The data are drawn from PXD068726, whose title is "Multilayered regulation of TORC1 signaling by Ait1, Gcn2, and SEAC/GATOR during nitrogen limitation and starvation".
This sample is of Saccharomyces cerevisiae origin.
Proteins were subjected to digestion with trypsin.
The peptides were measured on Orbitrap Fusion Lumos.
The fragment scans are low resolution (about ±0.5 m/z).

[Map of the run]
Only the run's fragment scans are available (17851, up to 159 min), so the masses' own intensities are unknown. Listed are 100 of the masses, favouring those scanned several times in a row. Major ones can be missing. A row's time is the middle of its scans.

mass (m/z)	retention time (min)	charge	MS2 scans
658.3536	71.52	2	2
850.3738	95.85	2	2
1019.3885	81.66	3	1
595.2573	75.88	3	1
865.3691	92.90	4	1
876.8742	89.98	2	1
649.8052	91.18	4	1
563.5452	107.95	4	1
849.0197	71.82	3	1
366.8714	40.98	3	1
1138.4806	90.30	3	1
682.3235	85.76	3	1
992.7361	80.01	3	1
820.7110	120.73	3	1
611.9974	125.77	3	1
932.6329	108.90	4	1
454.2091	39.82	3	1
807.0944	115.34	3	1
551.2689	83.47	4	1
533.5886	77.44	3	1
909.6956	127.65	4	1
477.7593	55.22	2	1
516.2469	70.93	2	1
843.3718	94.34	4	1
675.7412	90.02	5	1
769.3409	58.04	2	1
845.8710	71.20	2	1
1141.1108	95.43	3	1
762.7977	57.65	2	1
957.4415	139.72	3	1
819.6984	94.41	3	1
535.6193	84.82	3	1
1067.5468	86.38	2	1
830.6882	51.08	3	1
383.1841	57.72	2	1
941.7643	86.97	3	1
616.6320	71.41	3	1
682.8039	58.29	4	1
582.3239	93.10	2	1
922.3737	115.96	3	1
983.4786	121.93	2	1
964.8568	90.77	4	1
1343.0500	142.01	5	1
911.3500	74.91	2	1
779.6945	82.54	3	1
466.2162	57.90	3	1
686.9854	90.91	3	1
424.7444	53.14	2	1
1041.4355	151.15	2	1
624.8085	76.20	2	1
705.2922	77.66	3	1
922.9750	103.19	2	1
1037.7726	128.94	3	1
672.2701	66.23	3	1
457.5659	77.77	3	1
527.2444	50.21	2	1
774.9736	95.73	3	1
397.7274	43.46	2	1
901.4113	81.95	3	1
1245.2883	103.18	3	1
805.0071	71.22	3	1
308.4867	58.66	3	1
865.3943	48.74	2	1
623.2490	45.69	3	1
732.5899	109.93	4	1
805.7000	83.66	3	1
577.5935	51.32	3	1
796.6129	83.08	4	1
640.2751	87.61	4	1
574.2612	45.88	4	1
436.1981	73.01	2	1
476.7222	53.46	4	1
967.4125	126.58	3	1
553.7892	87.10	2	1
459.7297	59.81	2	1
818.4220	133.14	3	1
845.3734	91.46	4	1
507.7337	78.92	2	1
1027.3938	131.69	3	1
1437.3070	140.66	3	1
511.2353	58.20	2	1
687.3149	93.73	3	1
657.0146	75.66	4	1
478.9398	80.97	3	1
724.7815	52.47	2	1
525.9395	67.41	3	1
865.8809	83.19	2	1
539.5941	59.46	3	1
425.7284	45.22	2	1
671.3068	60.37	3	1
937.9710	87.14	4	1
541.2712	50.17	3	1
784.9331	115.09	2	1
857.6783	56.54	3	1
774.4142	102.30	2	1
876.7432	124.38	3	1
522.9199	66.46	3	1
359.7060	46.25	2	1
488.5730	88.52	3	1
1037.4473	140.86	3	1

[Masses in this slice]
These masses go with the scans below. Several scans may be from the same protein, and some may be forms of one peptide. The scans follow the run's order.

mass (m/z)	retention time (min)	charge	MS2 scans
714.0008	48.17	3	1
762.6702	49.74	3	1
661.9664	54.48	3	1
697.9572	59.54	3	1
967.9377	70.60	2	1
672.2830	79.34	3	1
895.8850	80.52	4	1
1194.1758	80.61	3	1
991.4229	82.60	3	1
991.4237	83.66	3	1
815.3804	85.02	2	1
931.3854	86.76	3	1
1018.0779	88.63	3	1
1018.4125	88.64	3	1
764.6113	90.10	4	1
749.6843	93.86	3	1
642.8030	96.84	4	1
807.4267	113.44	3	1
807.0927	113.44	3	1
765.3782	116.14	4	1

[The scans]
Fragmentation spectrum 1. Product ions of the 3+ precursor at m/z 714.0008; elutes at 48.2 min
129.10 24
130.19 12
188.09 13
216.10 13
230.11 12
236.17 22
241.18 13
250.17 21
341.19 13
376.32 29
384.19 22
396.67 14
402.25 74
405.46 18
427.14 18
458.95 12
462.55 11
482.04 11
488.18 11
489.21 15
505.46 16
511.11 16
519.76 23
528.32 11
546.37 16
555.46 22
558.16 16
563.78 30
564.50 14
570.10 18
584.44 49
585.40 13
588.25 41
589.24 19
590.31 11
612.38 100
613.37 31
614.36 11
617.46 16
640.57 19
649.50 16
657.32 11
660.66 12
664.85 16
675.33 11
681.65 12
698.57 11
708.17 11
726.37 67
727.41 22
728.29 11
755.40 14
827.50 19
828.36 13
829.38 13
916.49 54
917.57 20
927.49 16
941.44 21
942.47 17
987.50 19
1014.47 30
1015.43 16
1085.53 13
Top candidate: RSASPINTNNASGDS[Phospho]PDTKK
Certainty: confident
Source protein: Oleate-activated transcription factor 1 (OAF1, P39720)
Peak identities: 376.32 is y3, 588.25 is y5, 755.40 is y6, 927.49 is y8, 1014.47 is y9, 1085.53 is y10, 402.25 is b4, 250.17 is b5++, 612.38 is b6, 726.37 is b7, 827.50 is b8, 941.44 is b9, 528.32 is b10++, 563.78 is b11++, 829.38 is y8-H3PO4, 916.49 is y9-H3PO4, 458.95 is y9-H3PO4++, 987.50 is y10-H3PO4, 384.19 is b4-H2O, 216.10 is a2, 129.10 is y1-H2O or a1, 657.32 is y12++ or y6-H3PO4, 681.65 is prec-H3PO4+++, 589.24 is y5 iso1, 613.37 is b6 iso1, 727.41 is b7 iso1, 828.36 is b8 iso1, 917.57 is y9-H3PO4 iso1, 1015.43 is y9 iso1

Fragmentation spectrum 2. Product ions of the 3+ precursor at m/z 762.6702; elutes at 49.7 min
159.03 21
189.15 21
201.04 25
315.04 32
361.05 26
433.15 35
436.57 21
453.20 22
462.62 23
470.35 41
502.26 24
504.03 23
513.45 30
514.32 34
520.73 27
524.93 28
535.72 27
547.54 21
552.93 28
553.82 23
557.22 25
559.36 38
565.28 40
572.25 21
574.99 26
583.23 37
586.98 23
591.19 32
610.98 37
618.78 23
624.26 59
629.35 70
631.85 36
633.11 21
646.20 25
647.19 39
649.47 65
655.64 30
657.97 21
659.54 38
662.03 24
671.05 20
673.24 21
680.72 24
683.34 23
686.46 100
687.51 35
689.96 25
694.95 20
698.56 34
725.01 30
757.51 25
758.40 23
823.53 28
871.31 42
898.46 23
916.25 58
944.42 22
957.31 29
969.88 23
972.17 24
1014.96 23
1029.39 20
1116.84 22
Top candidate: S[Phospho]EEGSRNSSVGSSANAGPTQQR
Certainty: likely
Source protein: Down-regulator of invasive growth 1 (DIG1, Q03063), if the peptide is right
Peak identities: 629.35 is y5, 686.46 is y6, 757.51 is y7, 871.31 is y8, 1029.39 is y10, 680.72 is y14++, 557.22 is b10++, 673.24 is b13++, 916.25 is b9-H3PO4, 624.26 is b13-H3PO4++, 659.54 is b14-H3PO4++, 687.51 is y6 iso1

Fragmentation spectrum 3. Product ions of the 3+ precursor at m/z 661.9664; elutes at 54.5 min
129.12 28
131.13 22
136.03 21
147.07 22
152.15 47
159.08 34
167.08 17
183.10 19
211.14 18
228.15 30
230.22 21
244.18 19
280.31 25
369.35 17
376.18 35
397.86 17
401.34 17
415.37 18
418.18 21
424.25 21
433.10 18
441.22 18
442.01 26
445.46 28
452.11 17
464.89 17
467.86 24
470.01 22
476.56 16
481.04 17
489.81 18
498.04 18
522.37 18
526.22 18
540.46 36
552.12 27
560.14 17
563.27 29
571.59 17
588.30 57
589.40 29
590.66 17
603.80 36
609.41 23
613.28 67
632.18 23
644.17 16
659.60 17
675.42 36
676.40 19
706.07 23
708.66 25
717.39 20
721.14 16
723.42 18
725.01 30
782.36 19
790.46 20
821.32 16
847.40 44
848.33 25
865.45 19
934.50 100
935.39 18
Top candidate: SAS[Phospho]PINTNNASGDSPDTKK
Certainty: probable
Source protein: Oleate-activated transcription factor 1 (OAF1, P39720)
Peak identities: 147.07 is y1, 376.18 is y3, 588.30 is y5, 675.42 is y6, 790.46 is y7, 847.40 is y8, 934.50 is y9, 467.86 is y9++, 725.01 is y14++, 159.08 is b2, 129.12 is y1-H2O, 228.15 is b3-H3PO4, 441.22 is b9-H3PO4++, 131.13 is a2, 589.40 is y5 iso1, 676.40 is y6 iso1, 935.39 is y9 iso1

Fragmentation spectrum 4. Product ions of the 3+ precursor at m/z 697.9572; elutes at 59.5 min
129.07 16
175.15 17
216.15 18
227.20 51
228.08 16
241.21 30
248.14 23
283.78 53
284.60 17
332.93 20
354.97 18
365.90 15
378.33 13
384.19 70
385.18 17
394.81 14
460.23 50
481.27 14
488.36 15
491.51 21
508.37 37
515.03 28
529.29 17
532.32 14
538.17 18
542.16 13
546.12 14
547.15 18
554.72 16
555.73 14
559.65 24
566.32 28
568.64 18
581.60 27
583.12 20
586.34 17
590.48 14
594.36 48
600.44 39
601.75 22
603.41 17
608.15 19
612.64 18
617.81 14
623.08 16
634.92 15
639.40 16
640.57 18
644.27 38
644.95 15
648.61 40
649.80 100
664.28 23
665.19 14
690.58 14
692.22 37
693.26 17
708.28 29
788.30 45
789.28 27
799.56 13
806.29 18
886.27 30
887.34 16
Top candidate: RSAS[Phospho]PINTNNASGDS[Phospho]PDTK
Certainty: likely
Not ruled out: RSAS[Phospho]PINTNNAS[Phospho]GDSPDTK [unlikely]; RS[Phospho]ASPINTNNASGDS[Phospho]PDTK [unlikely]
Localization is not certain.
Source protein: Oleate-activated transcription factor 1 (OAF1, P39720)
Peak identities, taking the likeliest candidate: 248.14 is y2, 460.23 is y4, 886.27 is y8, 806.29 is b7, 529.29 is y5-H3PO4, 384.19 is b4-H3PO4, 481.27 is b5-H3PO4, 241.21 is b5-H3PO4++, 594.36 is b6-H3PO4, 554.72 is b11-H3PO4++, 216.15 is a2, 129.07 is a1 or y1-H2O, 708.28 is b7-H3PO4 or y14-H3PO4++, 788.30 is y8-H3PO4 or b7-H2O, 385.18 is b4-H3PO4 iso1, 887.34 is y8 iso1

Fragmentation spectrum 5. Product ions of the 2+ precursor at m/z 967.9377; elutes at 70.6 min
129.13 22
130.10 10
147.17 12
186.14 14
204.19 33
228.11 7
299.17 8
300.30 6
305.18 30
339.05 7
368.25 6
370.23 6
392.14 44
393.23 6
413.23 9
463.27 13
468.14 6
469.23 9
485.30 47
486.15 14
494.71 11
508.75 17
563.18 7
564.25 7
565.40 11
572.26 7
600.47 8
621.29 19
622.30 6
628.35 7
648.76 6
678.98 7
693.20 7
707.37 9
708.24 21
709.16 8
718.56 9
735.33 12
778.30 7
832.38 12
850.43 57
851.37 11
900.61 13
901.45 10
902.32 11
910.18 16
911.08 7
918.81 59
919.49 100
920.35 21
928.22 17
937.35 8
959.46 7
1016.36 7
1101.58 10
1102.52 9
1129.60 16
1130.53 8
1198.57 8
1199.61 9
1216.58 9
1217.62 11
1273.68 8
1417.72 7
Top candidate: RVNDSYDS[Phospho]PLSGTASTGK
Certainty: probable
Not ruled out: RVNDSYDSPLS[Phospho]GTASTGK [unlikely]
Localization is not certain.
Source protein: Down-regulator of invasive growth 1 (DIG1, Q03063)
Peak identities, taking the likeliest candidate: 147.17 is y1, 204.19 is y2, 305.18 is y3, 392.14 is y4, 463.27 is y5, 564.25 is y6, 621.29 is y7, 708.24 is y8, 370.23 is b3, 485.30 is b4, 572.26 is b5, 735.33 is b6, 850.43 is b7, 186.14 is y2-H2O, 468.14 is b4-NH3, 832.38 is b7-H2O, 1016.36 is b9-H3PO4, 508.75 is b9-H3PO4++, 1129.60 is b10-H3PO4, 565.40 is b10-H3PO4++, 1216.58 is b11-H3PO4, 1273.68 is b12-H3PO4, 228.11 is a2, 707.37 is a6, 129.13 is a1 or y1-H2O, 918.81 is prec-H3PO4++, 393.23 is y4 iso1, 486.15 is b4 iso1, 622.30 is y7 iso1, 709.16 is y8 iso1, 851.37 is b7 iso1, 1130.53 is b10-H3PO4 iso1

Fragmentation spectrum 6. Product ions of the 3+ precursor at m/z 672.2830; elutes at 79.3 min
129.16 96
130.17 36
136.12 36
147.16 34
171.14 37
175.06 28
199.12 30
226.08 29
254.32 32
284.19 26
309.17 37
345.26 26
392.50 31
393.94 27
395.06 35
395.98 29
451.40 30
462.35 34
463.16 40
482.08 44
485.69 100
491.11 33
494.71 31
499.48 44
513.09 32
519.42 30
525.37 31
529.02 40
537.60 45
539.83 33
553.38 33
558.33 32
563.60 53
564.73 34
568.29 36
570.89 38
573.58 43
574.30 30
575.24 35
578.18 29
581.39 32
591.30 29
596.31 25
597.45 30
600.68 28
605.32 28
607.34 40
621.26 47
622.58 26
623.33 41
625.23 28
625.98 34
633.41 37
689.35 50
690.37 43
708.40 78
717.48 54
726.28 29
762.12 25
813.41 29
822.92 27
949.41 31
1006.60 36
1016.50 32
Compared with scan 5, this peptide measures about 79.97 Da heavier. Shared peaks include that scan's y1, y5, y7 and y8.
Top candidate: RVNDS[Phospho]YDS[Phospho]PLSGTASTGK
Certainty: likely
Not ruled out: RVNDSY[Phospho]DS[Phospho]PLSGTASTGK [unlikely]
Localization is not certain.
Source protein: Down-regulator of invasive growth 1 (DIG1, Q03063)
Peak identities, taking the likeliest candidate: 147.16 is y1, 463.16 is y5, 621.26 is y7, 708.40 is y8, 600.68 is y12++, 597.45 is b9++, 726.28 is b12++, 605.32 is b10-H3PO4++, 129.16 is a1 or y1-H2O, 136.12 is imm(Y)

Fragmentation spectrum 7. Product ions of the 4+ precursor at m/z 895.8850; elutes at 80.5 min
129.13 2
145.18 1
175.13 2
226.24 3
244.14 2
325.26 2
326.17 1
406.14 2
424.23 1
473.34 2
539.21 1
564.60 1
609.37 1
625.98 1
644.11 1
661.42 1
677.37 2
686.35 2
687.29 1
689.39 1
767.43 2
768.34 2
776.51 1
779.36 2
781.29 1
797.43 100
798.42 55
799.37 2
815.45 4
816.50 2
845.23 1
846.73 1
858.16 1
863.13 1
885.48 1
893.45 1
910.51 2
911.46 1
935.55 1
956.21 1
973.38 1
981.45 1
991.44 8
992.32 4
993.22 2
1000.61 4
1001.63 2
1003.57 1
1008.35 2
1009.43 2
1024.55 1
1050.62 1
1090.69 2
Top candidate: GSSDSNIKNS[Phospho]PGGNSVGQESELEHVPEEDDSGDK
Certainty: possible
Not ruled out: GSSDSNIKNSPGGNS[Phospho]VGQESELEHVPEEDDSGDK [unlikely]; GSSDSNIKNSPGGNSVGQES[Phospho]ELEHVPEEDDSGDK [unlikely]; GSS[Phospho]DSNIKNSPGGNSVGQESELEHVPEEDDSGDK [unlikely]
Localization is not certain.
Source protein: Down-regulator of invasive growth 1 (DIG1, Q03063), if the peptide is right
Peak identities, taking the likeliest candidate: 406.14 is y4, 991.44 is y9, 1000.61 is y18++, 767.43 is y21+++, 129.13 is y1-H2O, 992.32 is y9 iso1

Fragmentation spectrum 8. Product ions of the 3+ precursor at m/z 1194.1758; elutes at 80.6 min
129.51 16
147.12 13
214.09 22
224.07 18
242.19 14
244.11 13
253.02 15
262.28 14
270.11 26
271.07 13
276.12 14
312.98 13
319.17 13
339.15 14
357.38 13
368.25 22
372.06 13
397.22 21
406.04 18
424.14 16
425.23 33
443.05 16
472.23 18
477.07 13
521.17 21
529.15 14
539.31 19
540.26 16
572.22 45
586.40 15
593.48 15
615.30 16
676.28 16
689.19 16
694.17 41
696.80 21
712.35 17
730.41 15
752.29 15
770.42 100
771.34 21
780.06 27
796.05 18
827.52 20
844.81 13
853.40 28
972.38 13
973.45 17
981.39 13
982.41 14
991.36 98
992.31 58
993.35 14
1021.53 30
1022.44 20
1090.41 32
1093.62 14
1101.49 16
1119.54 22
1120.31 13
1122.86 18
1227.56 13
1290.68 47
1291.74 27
Top candidate: GSSDSNIKNS[Phospho]PGGNSVGQESELEHVPEEDDSGDK
Certainty: possible
Not ruled out: GSSDSNIKNSPGGNSVGQES[Phospho]ELEHVPEEDDSGDK [unlikely]; GSSDS[Phospho]NIKNSPGGNSVGQESELEHVPEEDDSGDK [unlikely]
Localization is not certain.
Source protein: Down-regulator of invasive growth 1 (DIG1, Q03063), if the peptide is right
Peak identities, taking the likeliest candidate: 147.12 is y1, 262.28 is y2, 319.17 is y3, 406.04 is y4, 521.17 is y5, 991.36 is y9, 1090.41 is y10, 1227.56 is y11, 1093.62 is y20++, 244.11 is y2-H2O, 1290.68 is y25-H3PO4++, 214.09 is b3-H2O, 972.38 is b10-H3PO4 or y17++, 992.31 is y9 iso1

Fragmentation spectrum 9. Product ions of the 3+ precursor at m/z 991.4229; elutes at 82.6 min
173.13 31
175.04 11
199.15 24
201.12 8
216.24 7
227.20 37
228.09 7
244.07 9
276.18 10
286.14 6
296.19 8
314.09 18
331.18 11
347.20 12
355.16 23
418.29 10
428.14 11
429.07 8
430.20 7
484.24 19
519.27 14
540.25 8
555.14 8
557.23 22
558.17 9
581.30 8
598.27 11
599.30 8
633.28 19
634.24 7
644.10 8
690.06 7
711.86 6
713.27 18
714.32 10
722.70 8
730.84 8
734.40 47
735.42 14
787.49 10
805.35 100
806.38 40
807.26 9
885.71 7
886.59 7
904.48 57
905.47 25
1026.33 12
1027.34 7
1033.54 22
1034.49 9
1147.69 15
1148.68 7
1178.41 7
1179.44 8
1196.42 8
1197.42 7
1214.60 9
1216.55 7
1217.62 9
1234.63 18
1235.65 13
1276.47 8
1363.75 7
Top candidate: TVPEQENDESDTS[Phospho]PESNEVATNTAATR
Certainty: possible
Not ruled out: TVPEQENDES[Phospho]DTSPESNEVATNTAATR [unlikely]; TVPEQENDESDT[Phospho]SPESNEVATNTAATR [unlikely]
Localization is not certain.
Source protein: U3 small nucleolar RNA-associated protein 22 (UTP22, P53254)
Peak identities, taking the likeliest candidate: 175.04 is y1, 276.18 is y2, 347.20 is y3, 418.29 is y4, 519.27 is y5, 633.28 is y6, 734.40 is y7, 904.48 is y9, 1033.54 is y10, 1147.69 is y11, 1234.63 is y12, 1363.75 is y13, 730.84 is y14++, 201.12 is b2, 555.14 is b5, 787.49 is y8-H2O, 1217.62 is y12-NH3, 1178.41 is b22-H3PO4++, 173.13 is a2, 805.35 is y8 or b14++, 634.24 is y6 iso1, 735.42 is y7 iso1, 905.47 is y9 iso1, 1034.49 is y10 iso1, 1148.68 is y11 iso1, 1235.65 is y12 iso1

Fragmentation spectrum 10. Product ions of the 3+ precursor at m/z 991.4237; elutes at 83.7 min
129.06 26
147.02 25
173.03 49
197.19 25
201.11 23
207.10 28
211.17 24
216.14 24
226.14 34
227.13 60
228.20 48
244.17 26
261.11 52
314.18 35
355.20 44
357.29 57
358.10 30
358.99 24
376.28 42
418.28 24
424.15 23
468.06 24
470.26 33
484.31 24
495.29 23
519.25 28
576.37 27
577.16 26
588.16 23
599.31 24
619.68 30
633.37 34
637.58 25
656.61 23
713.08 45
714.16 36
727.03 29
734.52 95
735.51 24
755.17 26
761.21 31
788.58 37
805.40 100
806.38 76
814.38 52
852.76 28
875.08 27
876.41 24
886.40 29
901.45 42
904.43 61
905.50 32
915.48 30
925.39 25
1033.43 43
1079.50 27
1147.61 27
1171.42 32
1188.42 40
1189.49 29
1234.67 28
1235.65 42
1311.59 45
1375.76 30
Top candidate: TVPEQENDESDTS[Phospho]PESNEVATNTAATR
Certainty: likely
Not ruled out: TVPEQENDES[Phospho]DTSPESNEVATNTAATR [unlikely]; TVPEQENDESDT[Phospho]SPESNEVATNTAATR [unlikely]
Localization is not certain.
Source protein: U3 small nucleolar RNA-associated protein 22 (UTP22, P53254)
Peak identities, taking the likeliest candidate: 418.28 is y4, 519.25 is y5, 633.37 is y6, 734.52 is y7, 805.40 is y8, 904.43 is y9, 1033.43 is y10, 1147.61 is y11, 1234.67 is y12, 814.38 is y15++, 201.11 is b2, 886.40 is y9-H2O, 173.03 is a2, 735.51 is y7 iso1, 905.50 is y9 iso1

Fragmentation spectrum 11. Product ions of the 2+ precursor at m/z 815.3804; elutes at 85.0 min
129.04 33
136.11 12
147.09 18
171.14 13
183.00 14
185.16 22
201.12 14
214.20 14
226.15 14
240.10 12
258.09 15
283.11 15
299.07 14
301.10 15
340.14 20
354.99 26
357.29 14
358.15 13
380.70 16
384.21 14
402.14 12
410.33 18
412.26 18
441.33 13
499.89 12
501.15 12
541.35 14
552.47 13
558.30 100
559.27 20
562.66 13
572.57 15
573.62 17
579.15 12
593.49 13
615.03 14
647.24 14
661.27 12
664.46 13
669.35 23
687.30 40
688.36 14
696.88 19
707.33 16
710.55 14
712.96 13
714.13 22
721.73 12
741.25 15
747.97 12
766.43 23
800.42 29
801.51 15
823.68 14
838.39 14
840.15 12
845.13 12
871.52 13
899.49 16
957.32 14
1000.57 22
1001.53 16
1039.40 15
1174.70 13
Top candidate: SGS[Phospho]SGSSTVIEPSNIK
Certainty: unlikely
Not ruled out: S[Phospho]GSSGSSTVIEPSNIK [unlikely]; SGSS[Phospho]GSSTVIEPSNIK [unlikely]; SGSSGS[Phospho]STVIEPSNIK [unlikely]
Localization is not certain.
Source protein: GTP-binding protein YPT11 (YPT11, P48559)
Peak identities, taking the likeliest candidate: 147.09 is y1, 558.30 is y5, 687.30 is y6, 800.42 is y7, 899.49 is y8, 1000.57 is y9, 1174.70 is y11, 129.04 is y1-H2O, 669.35 is y6-H2O, 301.10 is b4-H3PO4, 766.43 is prec-H3PO4++, 559.27 is y5 iso1, 688.36 is y6 iso1, 801.51 is y7 iso1, 1001.53 is y9 iso1

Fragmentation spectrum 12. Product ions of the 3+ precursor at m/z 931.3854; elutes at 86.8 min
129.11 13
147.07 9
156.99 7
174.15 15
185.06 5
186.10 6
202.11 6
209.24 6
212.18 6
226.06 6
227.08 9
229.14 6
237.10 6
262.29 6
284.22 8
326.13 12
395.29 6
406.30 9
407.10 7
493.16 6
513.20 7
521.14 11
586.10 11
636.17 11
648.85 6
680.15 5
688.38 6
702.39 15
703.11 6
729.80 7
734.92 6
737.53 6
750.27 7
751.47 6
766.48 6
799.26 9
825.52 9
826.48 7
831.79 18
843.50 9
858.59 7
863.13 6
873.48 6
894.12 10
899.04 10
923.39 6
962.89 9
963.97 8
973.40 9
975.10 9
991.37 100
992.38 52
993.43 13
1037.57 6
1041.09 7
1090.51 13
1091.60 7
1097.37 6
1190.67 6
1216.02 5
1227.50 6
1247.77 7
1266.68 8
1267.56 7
Top candidate: NSPGGNSVGQES[Phospho]ELEHVPEEDDSGDK
Certainty: possible
Not ruled out: NSPGGNS[Phospho]VGQESELEHVPEEDDSGDK [unlikely]; NS[Phospho]PGGNSVGQESELEHVPEEDDSGDK [unlikely]
Localization is not certain.
Source protein: Down-regulator of invasive growth 1 (DIG1, Q03063)
Peak identities, taking the likeliest candidate: 147.07 is y1, 406.30 is y4, 521.14 is y5, 636.17 is y6, 991.37 is y9, 1090.51 is y10, 1227.50 is y11, 1190.67 is y21++, 202.11 is b2, 129.11 is y1-H2O, 973.40 is y9-H2O, 962.89 is y17-H3PO4++, 1041.09 is y19-H3PO4++, 185.06 is b2-NH3, 174.15 is a2, 992.38 is y9 iso1, 1091.60 is y10 iso1

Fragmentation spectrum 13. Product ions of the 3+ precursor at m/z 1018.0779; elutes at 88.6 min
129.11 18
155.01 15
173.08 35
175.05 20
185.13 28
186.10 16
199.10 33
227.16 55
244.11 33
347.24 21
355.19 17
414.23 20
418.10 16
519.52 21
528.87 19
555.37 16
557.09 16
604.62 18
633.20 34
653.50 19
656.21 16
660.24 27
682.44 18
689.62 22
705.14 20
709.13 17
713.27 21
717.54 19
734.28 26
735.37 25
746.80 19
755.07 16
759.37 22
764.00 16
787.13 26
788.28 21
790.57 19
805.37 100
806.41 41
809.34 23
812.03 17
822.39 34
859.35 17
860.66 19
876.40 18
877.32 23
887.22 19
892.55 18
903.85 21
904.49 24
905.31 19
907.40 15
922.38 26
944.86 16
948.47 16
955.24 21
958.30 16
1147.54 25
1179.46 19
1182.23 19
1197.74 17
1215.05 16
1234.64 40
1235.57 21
Top candidate: TVPEQENDES[Phospho]DTS[Phospho]PESNEVATNTAATR
Certainty: unlikely
Not ruled out: T[Phospho]VPEQENDESDTS[Phospho]PESNEVATNTAATR [unlikely]; TVPEQENDESDT[Phospho]S[Phospho]PESNEVATNTAATR [unlikely]; TVPEQENDES[Phospho]DT[Phospho]SPESNEVATNTAATR [unlikely]
Localization is not certain.
Source protein: U3 small nucleolar RNA-associated protein 22 (UTP22, P53254)
Peak identities, taking the likeliest candidate: 175.05 is y1, 347.24 is y3, 418.10 is y4, 633.20 is y6, 734.28 is y7, 805.37 is y8, 904.49 is y9, 1147.54 is y11, 1234.64 is y12, 682.44 is y13++, 922.38 is y17++, 555.37 is b5, 173.08 is a2, 806.41 is y8 iso1, 1235.57 is y12 iso1

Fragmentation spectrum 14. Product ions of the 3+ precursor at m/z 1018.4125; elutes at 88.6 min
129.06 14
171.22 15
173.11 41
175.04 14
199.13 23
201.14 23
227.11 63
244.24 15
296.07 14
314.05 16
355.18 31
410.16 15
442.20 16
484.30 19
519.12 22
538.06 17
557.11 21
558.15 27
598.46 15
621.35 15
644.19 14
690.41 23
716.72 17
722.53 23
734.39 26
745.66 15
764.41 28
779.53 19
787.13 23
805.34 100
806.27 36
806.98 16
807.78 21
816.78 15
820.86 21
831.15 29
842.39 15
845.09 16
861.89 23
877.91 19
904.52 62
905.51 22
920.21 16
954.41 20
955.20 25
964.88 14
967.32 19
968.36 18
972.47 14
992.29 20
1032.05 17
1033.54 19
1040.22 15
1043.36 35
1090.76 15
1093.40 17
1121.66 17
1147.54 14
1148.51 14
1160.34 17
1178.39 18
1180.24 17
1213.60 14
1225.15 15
Top candidate: TVPEQENDESDTS[Phospho]PES[Phospho]NEVATNTAATR with an M+1 precursor
Certainty: unlikely
Not ruled out: TVPEQENDES[Phospho]DTS[Phospho]PESNEVATNTAATR with an M+1 precursor [unlikely]; TVPEQENDESDT[Phospho]S[Phospho]PESNEVATNTAATR with an M+1 precursor [unlikely]; T[Phospho]VPEQENDESDTS[Phospho]PESNEVATNTAATR with an M+1 precursor [unlikely]
Localization is not certain.
Source protein: U3 small nucleolar RNA-associated protein 22 (UTP22, P53254), if the peptide is right
Peak identities, taking the likeliest candidate: 175.04 is y1, 734.39 is y7, 904.52 is y9, 1033.54 is y10, 1147.54 is y11, 722.53 is y13++, 201.14 is b2, 820.86 is b15-H3PO4++, 173.11 is a2, 805.34 is y8 or b14++, 905.51 is y9 iso1

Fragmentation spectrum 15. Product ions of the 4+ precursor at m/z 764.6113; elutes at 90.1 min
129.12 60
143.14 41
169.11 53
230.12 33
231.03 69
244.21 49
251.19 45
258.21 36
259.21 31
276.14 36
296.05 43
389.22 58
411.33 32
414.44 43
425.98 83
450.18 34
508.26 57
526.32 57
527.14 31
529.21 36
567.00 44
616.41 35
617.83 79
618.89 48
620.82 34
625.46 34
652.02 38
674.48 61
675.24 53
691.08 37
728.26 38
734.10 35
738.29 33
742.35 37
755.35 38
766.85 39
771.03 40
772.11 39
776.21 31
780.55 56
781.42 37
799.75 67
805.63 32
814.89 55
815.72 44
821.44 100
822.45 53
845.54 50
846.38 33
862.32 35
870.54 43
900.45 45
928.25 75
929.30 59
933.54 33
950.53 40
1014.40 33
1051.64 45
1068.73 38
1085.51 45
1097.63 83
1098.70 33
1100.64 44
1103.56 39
Top candidate: EETKKEGDDAPES[Phospho]PDIHFEPVVHLEK
Certainty: probable
Source protein: Ran-specific GTPase-activating protein 1 (YRB1, P41920)
Peak identities: 276.14 is y2, 389.22 is y3, 526.32 is y4, 625.46 is y5, 821.44 is y7, 950.53 is y8, 1097.63 is y9, 780.55 is y13++, 616.41 is b5, 1103.56 is b10, 129.12 is y1-H2O, 231.03 is a2, 822.45 is y7 iso1, 1098.70 is y9 iso1

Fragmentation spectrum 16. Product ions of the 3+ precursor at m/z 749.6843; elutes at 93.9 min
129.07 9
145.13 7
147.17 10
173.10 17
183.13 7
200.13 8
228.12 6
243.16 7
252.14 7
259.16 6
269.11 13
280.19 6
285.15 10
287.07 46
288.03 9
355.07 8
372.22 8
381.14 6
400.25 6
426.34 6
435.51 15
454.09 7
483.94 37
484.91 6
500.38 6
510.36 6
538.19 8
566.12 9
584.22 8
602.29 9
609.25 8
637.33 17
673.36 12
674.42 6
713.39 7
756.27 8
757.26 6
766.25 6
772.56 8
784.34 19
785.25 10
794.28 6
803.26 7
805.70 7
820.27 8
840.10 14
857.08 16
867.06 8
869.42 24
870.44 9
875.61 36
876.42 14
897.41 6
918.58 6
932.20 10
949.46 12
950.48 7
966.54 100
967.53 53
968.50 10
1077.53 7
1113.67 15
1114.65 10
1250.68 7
Top candidate: DGNLAS[Phospho]SNSAHFPPVANQNVK
Certainty: possible
Not ruled out: DGNLASS[Phospho]NSAHFPPVANQNVK [unlikely]; DGNLASSNS[Phospho]AHFPPVANQNVK [unlikely]
Localization is not certain.
Source protein: Down-regulator of invasive growth 1 (DIG1, Q03063)
Peak identities, taking the likeliest candidate: 147.17 is y1, 602.29 is y5, 673.36 is y6, 772.56 is y7, 869.42 is y8, 435.51 is y8++, 966.54 is y9, 483.94 is y9++, 1113.67 is y10, 1250.68 is y11, 805.70 is y15++, 173.10 is b2, 287.07 is b3, 400.25 is b4, 129.07 is y1-H2O, 228.12 is y2-H2O, 949.46 is y9-NH3, 840.10 is y16-H3PO4++, 875.61 is y17-H3PO4++, 932.20 is y18-H3PO4++, 269.11 is b3-H2O, 145.13 is a2, 259.16 is a3, 372.22 is a4, 584.22 is y5-H2O or y17-H3PO4+++, 674.42 is y6 iso1, 870.44 is y8 iso1, 950.48 is y9-NH3 iso1, 967.53 is y9 iso1, 1114.65 is y10 iso1

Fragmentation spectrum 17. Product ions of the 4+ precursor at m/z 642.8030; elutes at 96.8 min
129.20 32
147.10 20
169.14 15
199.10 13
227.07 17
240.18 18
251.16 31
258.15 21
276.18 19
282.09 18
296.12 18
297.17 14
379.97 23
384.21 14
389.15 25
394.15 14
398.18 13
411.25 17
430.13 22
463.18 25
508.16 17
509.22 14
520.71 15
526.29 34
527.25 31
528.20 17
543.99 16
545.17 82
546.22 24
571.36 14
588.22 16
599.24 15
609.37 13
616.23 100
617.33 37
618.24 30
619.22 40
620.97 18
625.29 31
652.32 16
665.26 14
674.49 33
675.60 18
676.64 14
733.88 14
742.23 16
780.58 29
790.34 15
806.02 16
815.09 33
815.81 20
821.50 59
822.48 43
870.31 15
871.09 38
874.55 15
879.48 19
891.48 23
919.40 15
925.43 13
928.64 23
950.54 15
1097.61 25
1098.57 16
Relative to scan 15, the neutral mass is about 487.23 Da lighter. The peaks in common include scan 15's y2, y3, y4, y5, y7, y8, y9 and y13++. Shifted by that mass: scan 15's b10 to 616.23 (b6 here).
Top candidate: KEGDDAPES[Phospho]PDIHFEPVVHLEK
Certainty: confident
Source protein: Ran-specific GTPase-activating protein 1 (YRB1, P41920)
Peak identities: 147.10 is y1, 276.18 is y2, 389.15 is y3, 526.29 is y4, 625.29 is y5, 821.50 is y7, 411.25 is y7++, 950.54 is y8, 1097.61 is y9, 674.49 is y11++, 780.58 is y13++, 928.64 is y15++, 258.15 is b2, 430.13 is b4, 545.17 is b5, 616.23 is b6, 874.55 is b15++, 815.09 is y14-H3PO4++, 879.48 is y15-H3PO4++, 240.18 is b2-H2O, 599.24 is b6-NH3, 588.22 is a6, 546.22 is b5 iso1, 617.33 is b6 iso1, 1098.57 is y9 iso1

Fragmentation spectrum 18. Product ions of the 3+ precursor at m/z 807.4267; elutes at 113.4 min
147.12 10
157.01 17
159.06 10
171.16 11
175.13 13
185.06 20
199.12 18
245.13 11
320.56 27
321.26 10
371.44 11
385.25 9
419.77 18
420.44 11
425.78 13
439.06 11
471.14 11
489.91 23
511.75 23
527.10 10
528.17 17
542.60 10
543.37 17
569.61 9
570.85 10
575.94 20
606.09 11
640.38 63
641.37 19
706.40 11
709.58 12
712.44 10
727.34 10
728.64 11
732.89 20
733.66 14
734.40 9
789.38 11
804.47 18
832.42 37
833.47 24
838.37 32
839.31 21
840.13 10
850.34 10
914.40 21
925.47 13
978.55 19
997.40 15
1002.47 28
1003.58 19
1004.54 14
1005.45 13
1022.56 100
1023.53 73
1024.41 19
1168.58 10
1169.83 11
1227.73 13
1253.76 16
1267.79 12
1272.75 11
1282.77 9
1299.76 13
Top candidate: RYSLNVVTS[Phospho]PSIPSPTPSAPIR with an M+1 precursor
Certainty: possible
Not ruled out: RYSLNVVTSPS[Phospho]IPSPTPSAPIR with an M+1 precursor [unlikely]; RYSLNVVT[Phospho]SPSIPSPTPSAPIR with an M+1 precursor [unlikely]
Localization is not certain.
Source protein: GTP-binding protein YPT11 (YPT11, P48559)
Peak identities, taking the likeliest candidate: 175.13 is y1, 385.25 is y3, 543.37 is y5, 640.38 is y6, 371.44 is y7++, 838.37 is y8, 419.77 is y8++, 925.47 is y9, 1022.56 is y10, 511.75 is y10++, 832.42 is b7, 1002.47 is b9-H3PO4, 1299.76 is b12-H3PO4, 804.47 is a7, 641.37 is y6 iso1, 833.47 is b7 iso1, 839.31 is y8 iso1, 1003.58 is b9-H3PO4 iso1, 1023.53 is y10 iso1

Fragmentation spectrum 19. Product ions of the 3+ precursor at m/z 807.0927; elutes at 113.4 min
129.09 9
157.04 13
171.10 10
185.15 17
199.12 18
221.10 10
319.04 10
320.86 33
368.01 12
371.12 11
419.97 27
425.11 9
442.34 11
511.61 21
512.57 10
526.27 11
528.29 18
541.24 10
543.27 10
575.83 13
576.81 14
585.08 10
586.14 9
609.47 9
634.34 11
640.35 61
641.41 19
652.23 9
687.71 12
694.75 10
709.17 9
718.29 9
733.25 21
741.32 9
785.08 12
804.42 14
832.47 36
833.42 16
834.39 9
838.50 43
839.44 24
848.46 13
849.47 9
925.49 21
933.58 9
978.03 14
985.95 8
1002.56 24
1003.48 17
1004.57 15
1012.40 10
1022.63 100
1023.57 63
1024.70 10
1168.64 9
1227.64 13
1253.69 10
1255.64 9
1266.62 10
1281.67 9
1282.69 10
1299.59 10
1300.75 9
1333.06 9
Top candidate: RYSLNVVTS[Phospho]PSIPSPTPSAPIR
Certainty: likely
Not ruled out: RYSLNVVTSPS[Phospho]IPSPTPSAPIR [unlikely]
Localization is not certain.
Source protein: GTP-binding protein YPT11 (YPT11, P48559)
Peak identities, taking the likeliest candidate: 543.27 is y5, 640.35 is y6, 320.86 is y6++, 741.32 is y7, 838.50 is y8, 419.97 is y8++, 925.49 is y9, 1022.63 is y10, 634.34 is b5, 733.25 is b6, 832.47 is b7, 526.27 is y5-NH3, 1002.56 is b9-H3PO4, 1266.62 is b11-H2O, 129.09 is a1, 804.42 is a7, 933.58 is b8 or b18-H3PO4++, 641.41 is y6 iso1, 833.42 is b7 iso1, 839.44 is y8 iso1, 1003.48 is b9-H3PO4 iso1, 1023.57 is y10 iso1

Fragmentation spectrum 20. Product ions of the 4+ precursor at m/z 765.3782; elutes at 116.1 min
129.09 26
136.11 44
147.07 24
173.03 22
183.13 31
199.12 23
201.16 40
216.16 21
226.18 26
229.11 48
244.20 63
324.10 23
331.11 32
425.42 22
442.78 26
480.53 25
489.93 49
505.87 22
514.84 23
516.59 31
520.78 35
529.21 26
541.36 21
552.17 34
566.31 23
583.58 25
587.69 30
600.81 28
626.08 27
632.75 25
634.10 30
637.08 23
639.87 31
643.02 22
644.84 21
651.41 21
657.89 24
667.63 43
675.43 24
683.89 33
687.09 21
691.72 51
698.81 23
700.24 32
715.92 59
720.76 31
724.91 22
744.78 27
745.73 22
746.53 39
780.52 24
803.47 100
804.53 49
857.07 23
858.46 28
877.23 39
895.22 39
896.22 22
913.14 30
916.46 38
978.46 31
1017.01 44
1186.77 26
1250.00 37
Top candidate: unidentified

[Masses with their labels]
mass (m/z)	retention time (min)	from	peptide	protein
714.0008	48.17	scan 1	RSASPINTNNASGDS[Phospho]PDTKK	OAF1
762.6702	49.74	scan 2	S[Phospho]EEGSRNSSVGSSANAGPTQQR (uncertain)	DIG1, if the peptide is right
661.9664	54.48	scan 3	SAS[Phospho]PINTNNASGDSPDTKK	OAF1
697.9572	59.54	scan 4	RSAS[Phospho]PINTNNASGDS[Phospho]PDTK (site uncertain)	OAF1
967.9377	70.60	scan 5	RVNDSYDS[Phospho]PLSGTASTGK (site uncertain)	DIG1
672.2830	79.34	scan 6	RVNDS[Phospho]YDS[Phospho]PLSGTASTGK (site uncertain)	DIG1
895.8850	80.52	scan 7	GSSDSNIKNS[Phospho]PGGNSVGQESELEHVPEEDDSGDK (uncertain)	DIG1, if the peptide is right
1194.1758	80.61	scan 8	GSSDSNIKNS[Phospho]PGGNSVGQESELEHVPEEDDSGDK (only a guess)	DIG1, if the peptide is right
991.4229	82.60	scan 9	TVPEQENDESDTS[Phospho]PESNEVATNTAATR (site uncertain)	UTP22
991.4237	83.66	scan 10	TVPEQENDESDTS[Phospho]PESNEVATNTAATR (site uncertain)	UTP22
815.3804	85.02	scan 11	SGS[Phospho]SGSSTVIEPSNIK (site uncertain)	YPT11
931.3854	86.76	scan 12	NSPGGNSVGQES[Phospho]ELEHVPEEDDSGDK (site uncertain)	DIG1
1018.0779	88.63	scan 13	TVPEQENDES[Phospho]DTS[Phospho]PESNEVATNTAATR (site uncertain)	UTP22
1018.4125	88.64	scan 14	TVPEQENDESDTS[Phospho]PES[Phospho]NEVATNTAATR with an M+1 precursor (only a guess)	UTP22, if the peptide is right
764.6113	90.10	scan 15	EETKKEGDDAPES[Phospho]PDIHFEPVVHLEK	YRB1
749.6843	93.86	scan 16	DGNLAS[Phospho]SNSAHFPPVANQNVK (site uncertain)	DIG1
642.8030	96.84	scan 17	KEGDDAPES[Phospho]PDIHFEPVVHLEK	YRB1
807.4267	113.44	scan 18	RYSLNVVTS[Phospho]PSIPSPTPSAPIR with an M+1 precursor (site uncertain)	YPT11
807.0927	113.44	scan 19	RYSLNVVTS[Phospho]PSIPSPTPSAPIR (site uncertain)	YPT11
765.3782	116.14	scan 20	unknown	-

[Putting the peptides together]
- Scans 1, 3 and 4: 3 peptides of Oleate-activated transcription factor 1 (OAF1, P39720). These scans cover residues 141-160 of its 1047 residues.
- Scans 5, 6, 12 and 16: 3 peptides of Down-regulator of invasive growth 1 (DIG1, Q03063). These scans cover residues 44-69, 121-141 and 265-282 of its 452 residues. Scans 2, 7 and 8 may belong here too.
- Scans 11, 18 and 19: 2 peptides of GTP-binding protein YPT11 (YPT11, P48559). These scans cover residues 6-27 and 77-92 of its 417 residues.
- Scans 15 and 17: 2 peptides of Ran-specific GTPase-activating protein 1 (YRB1, P41920). These scans cover residues 48-73 of its 201 residues.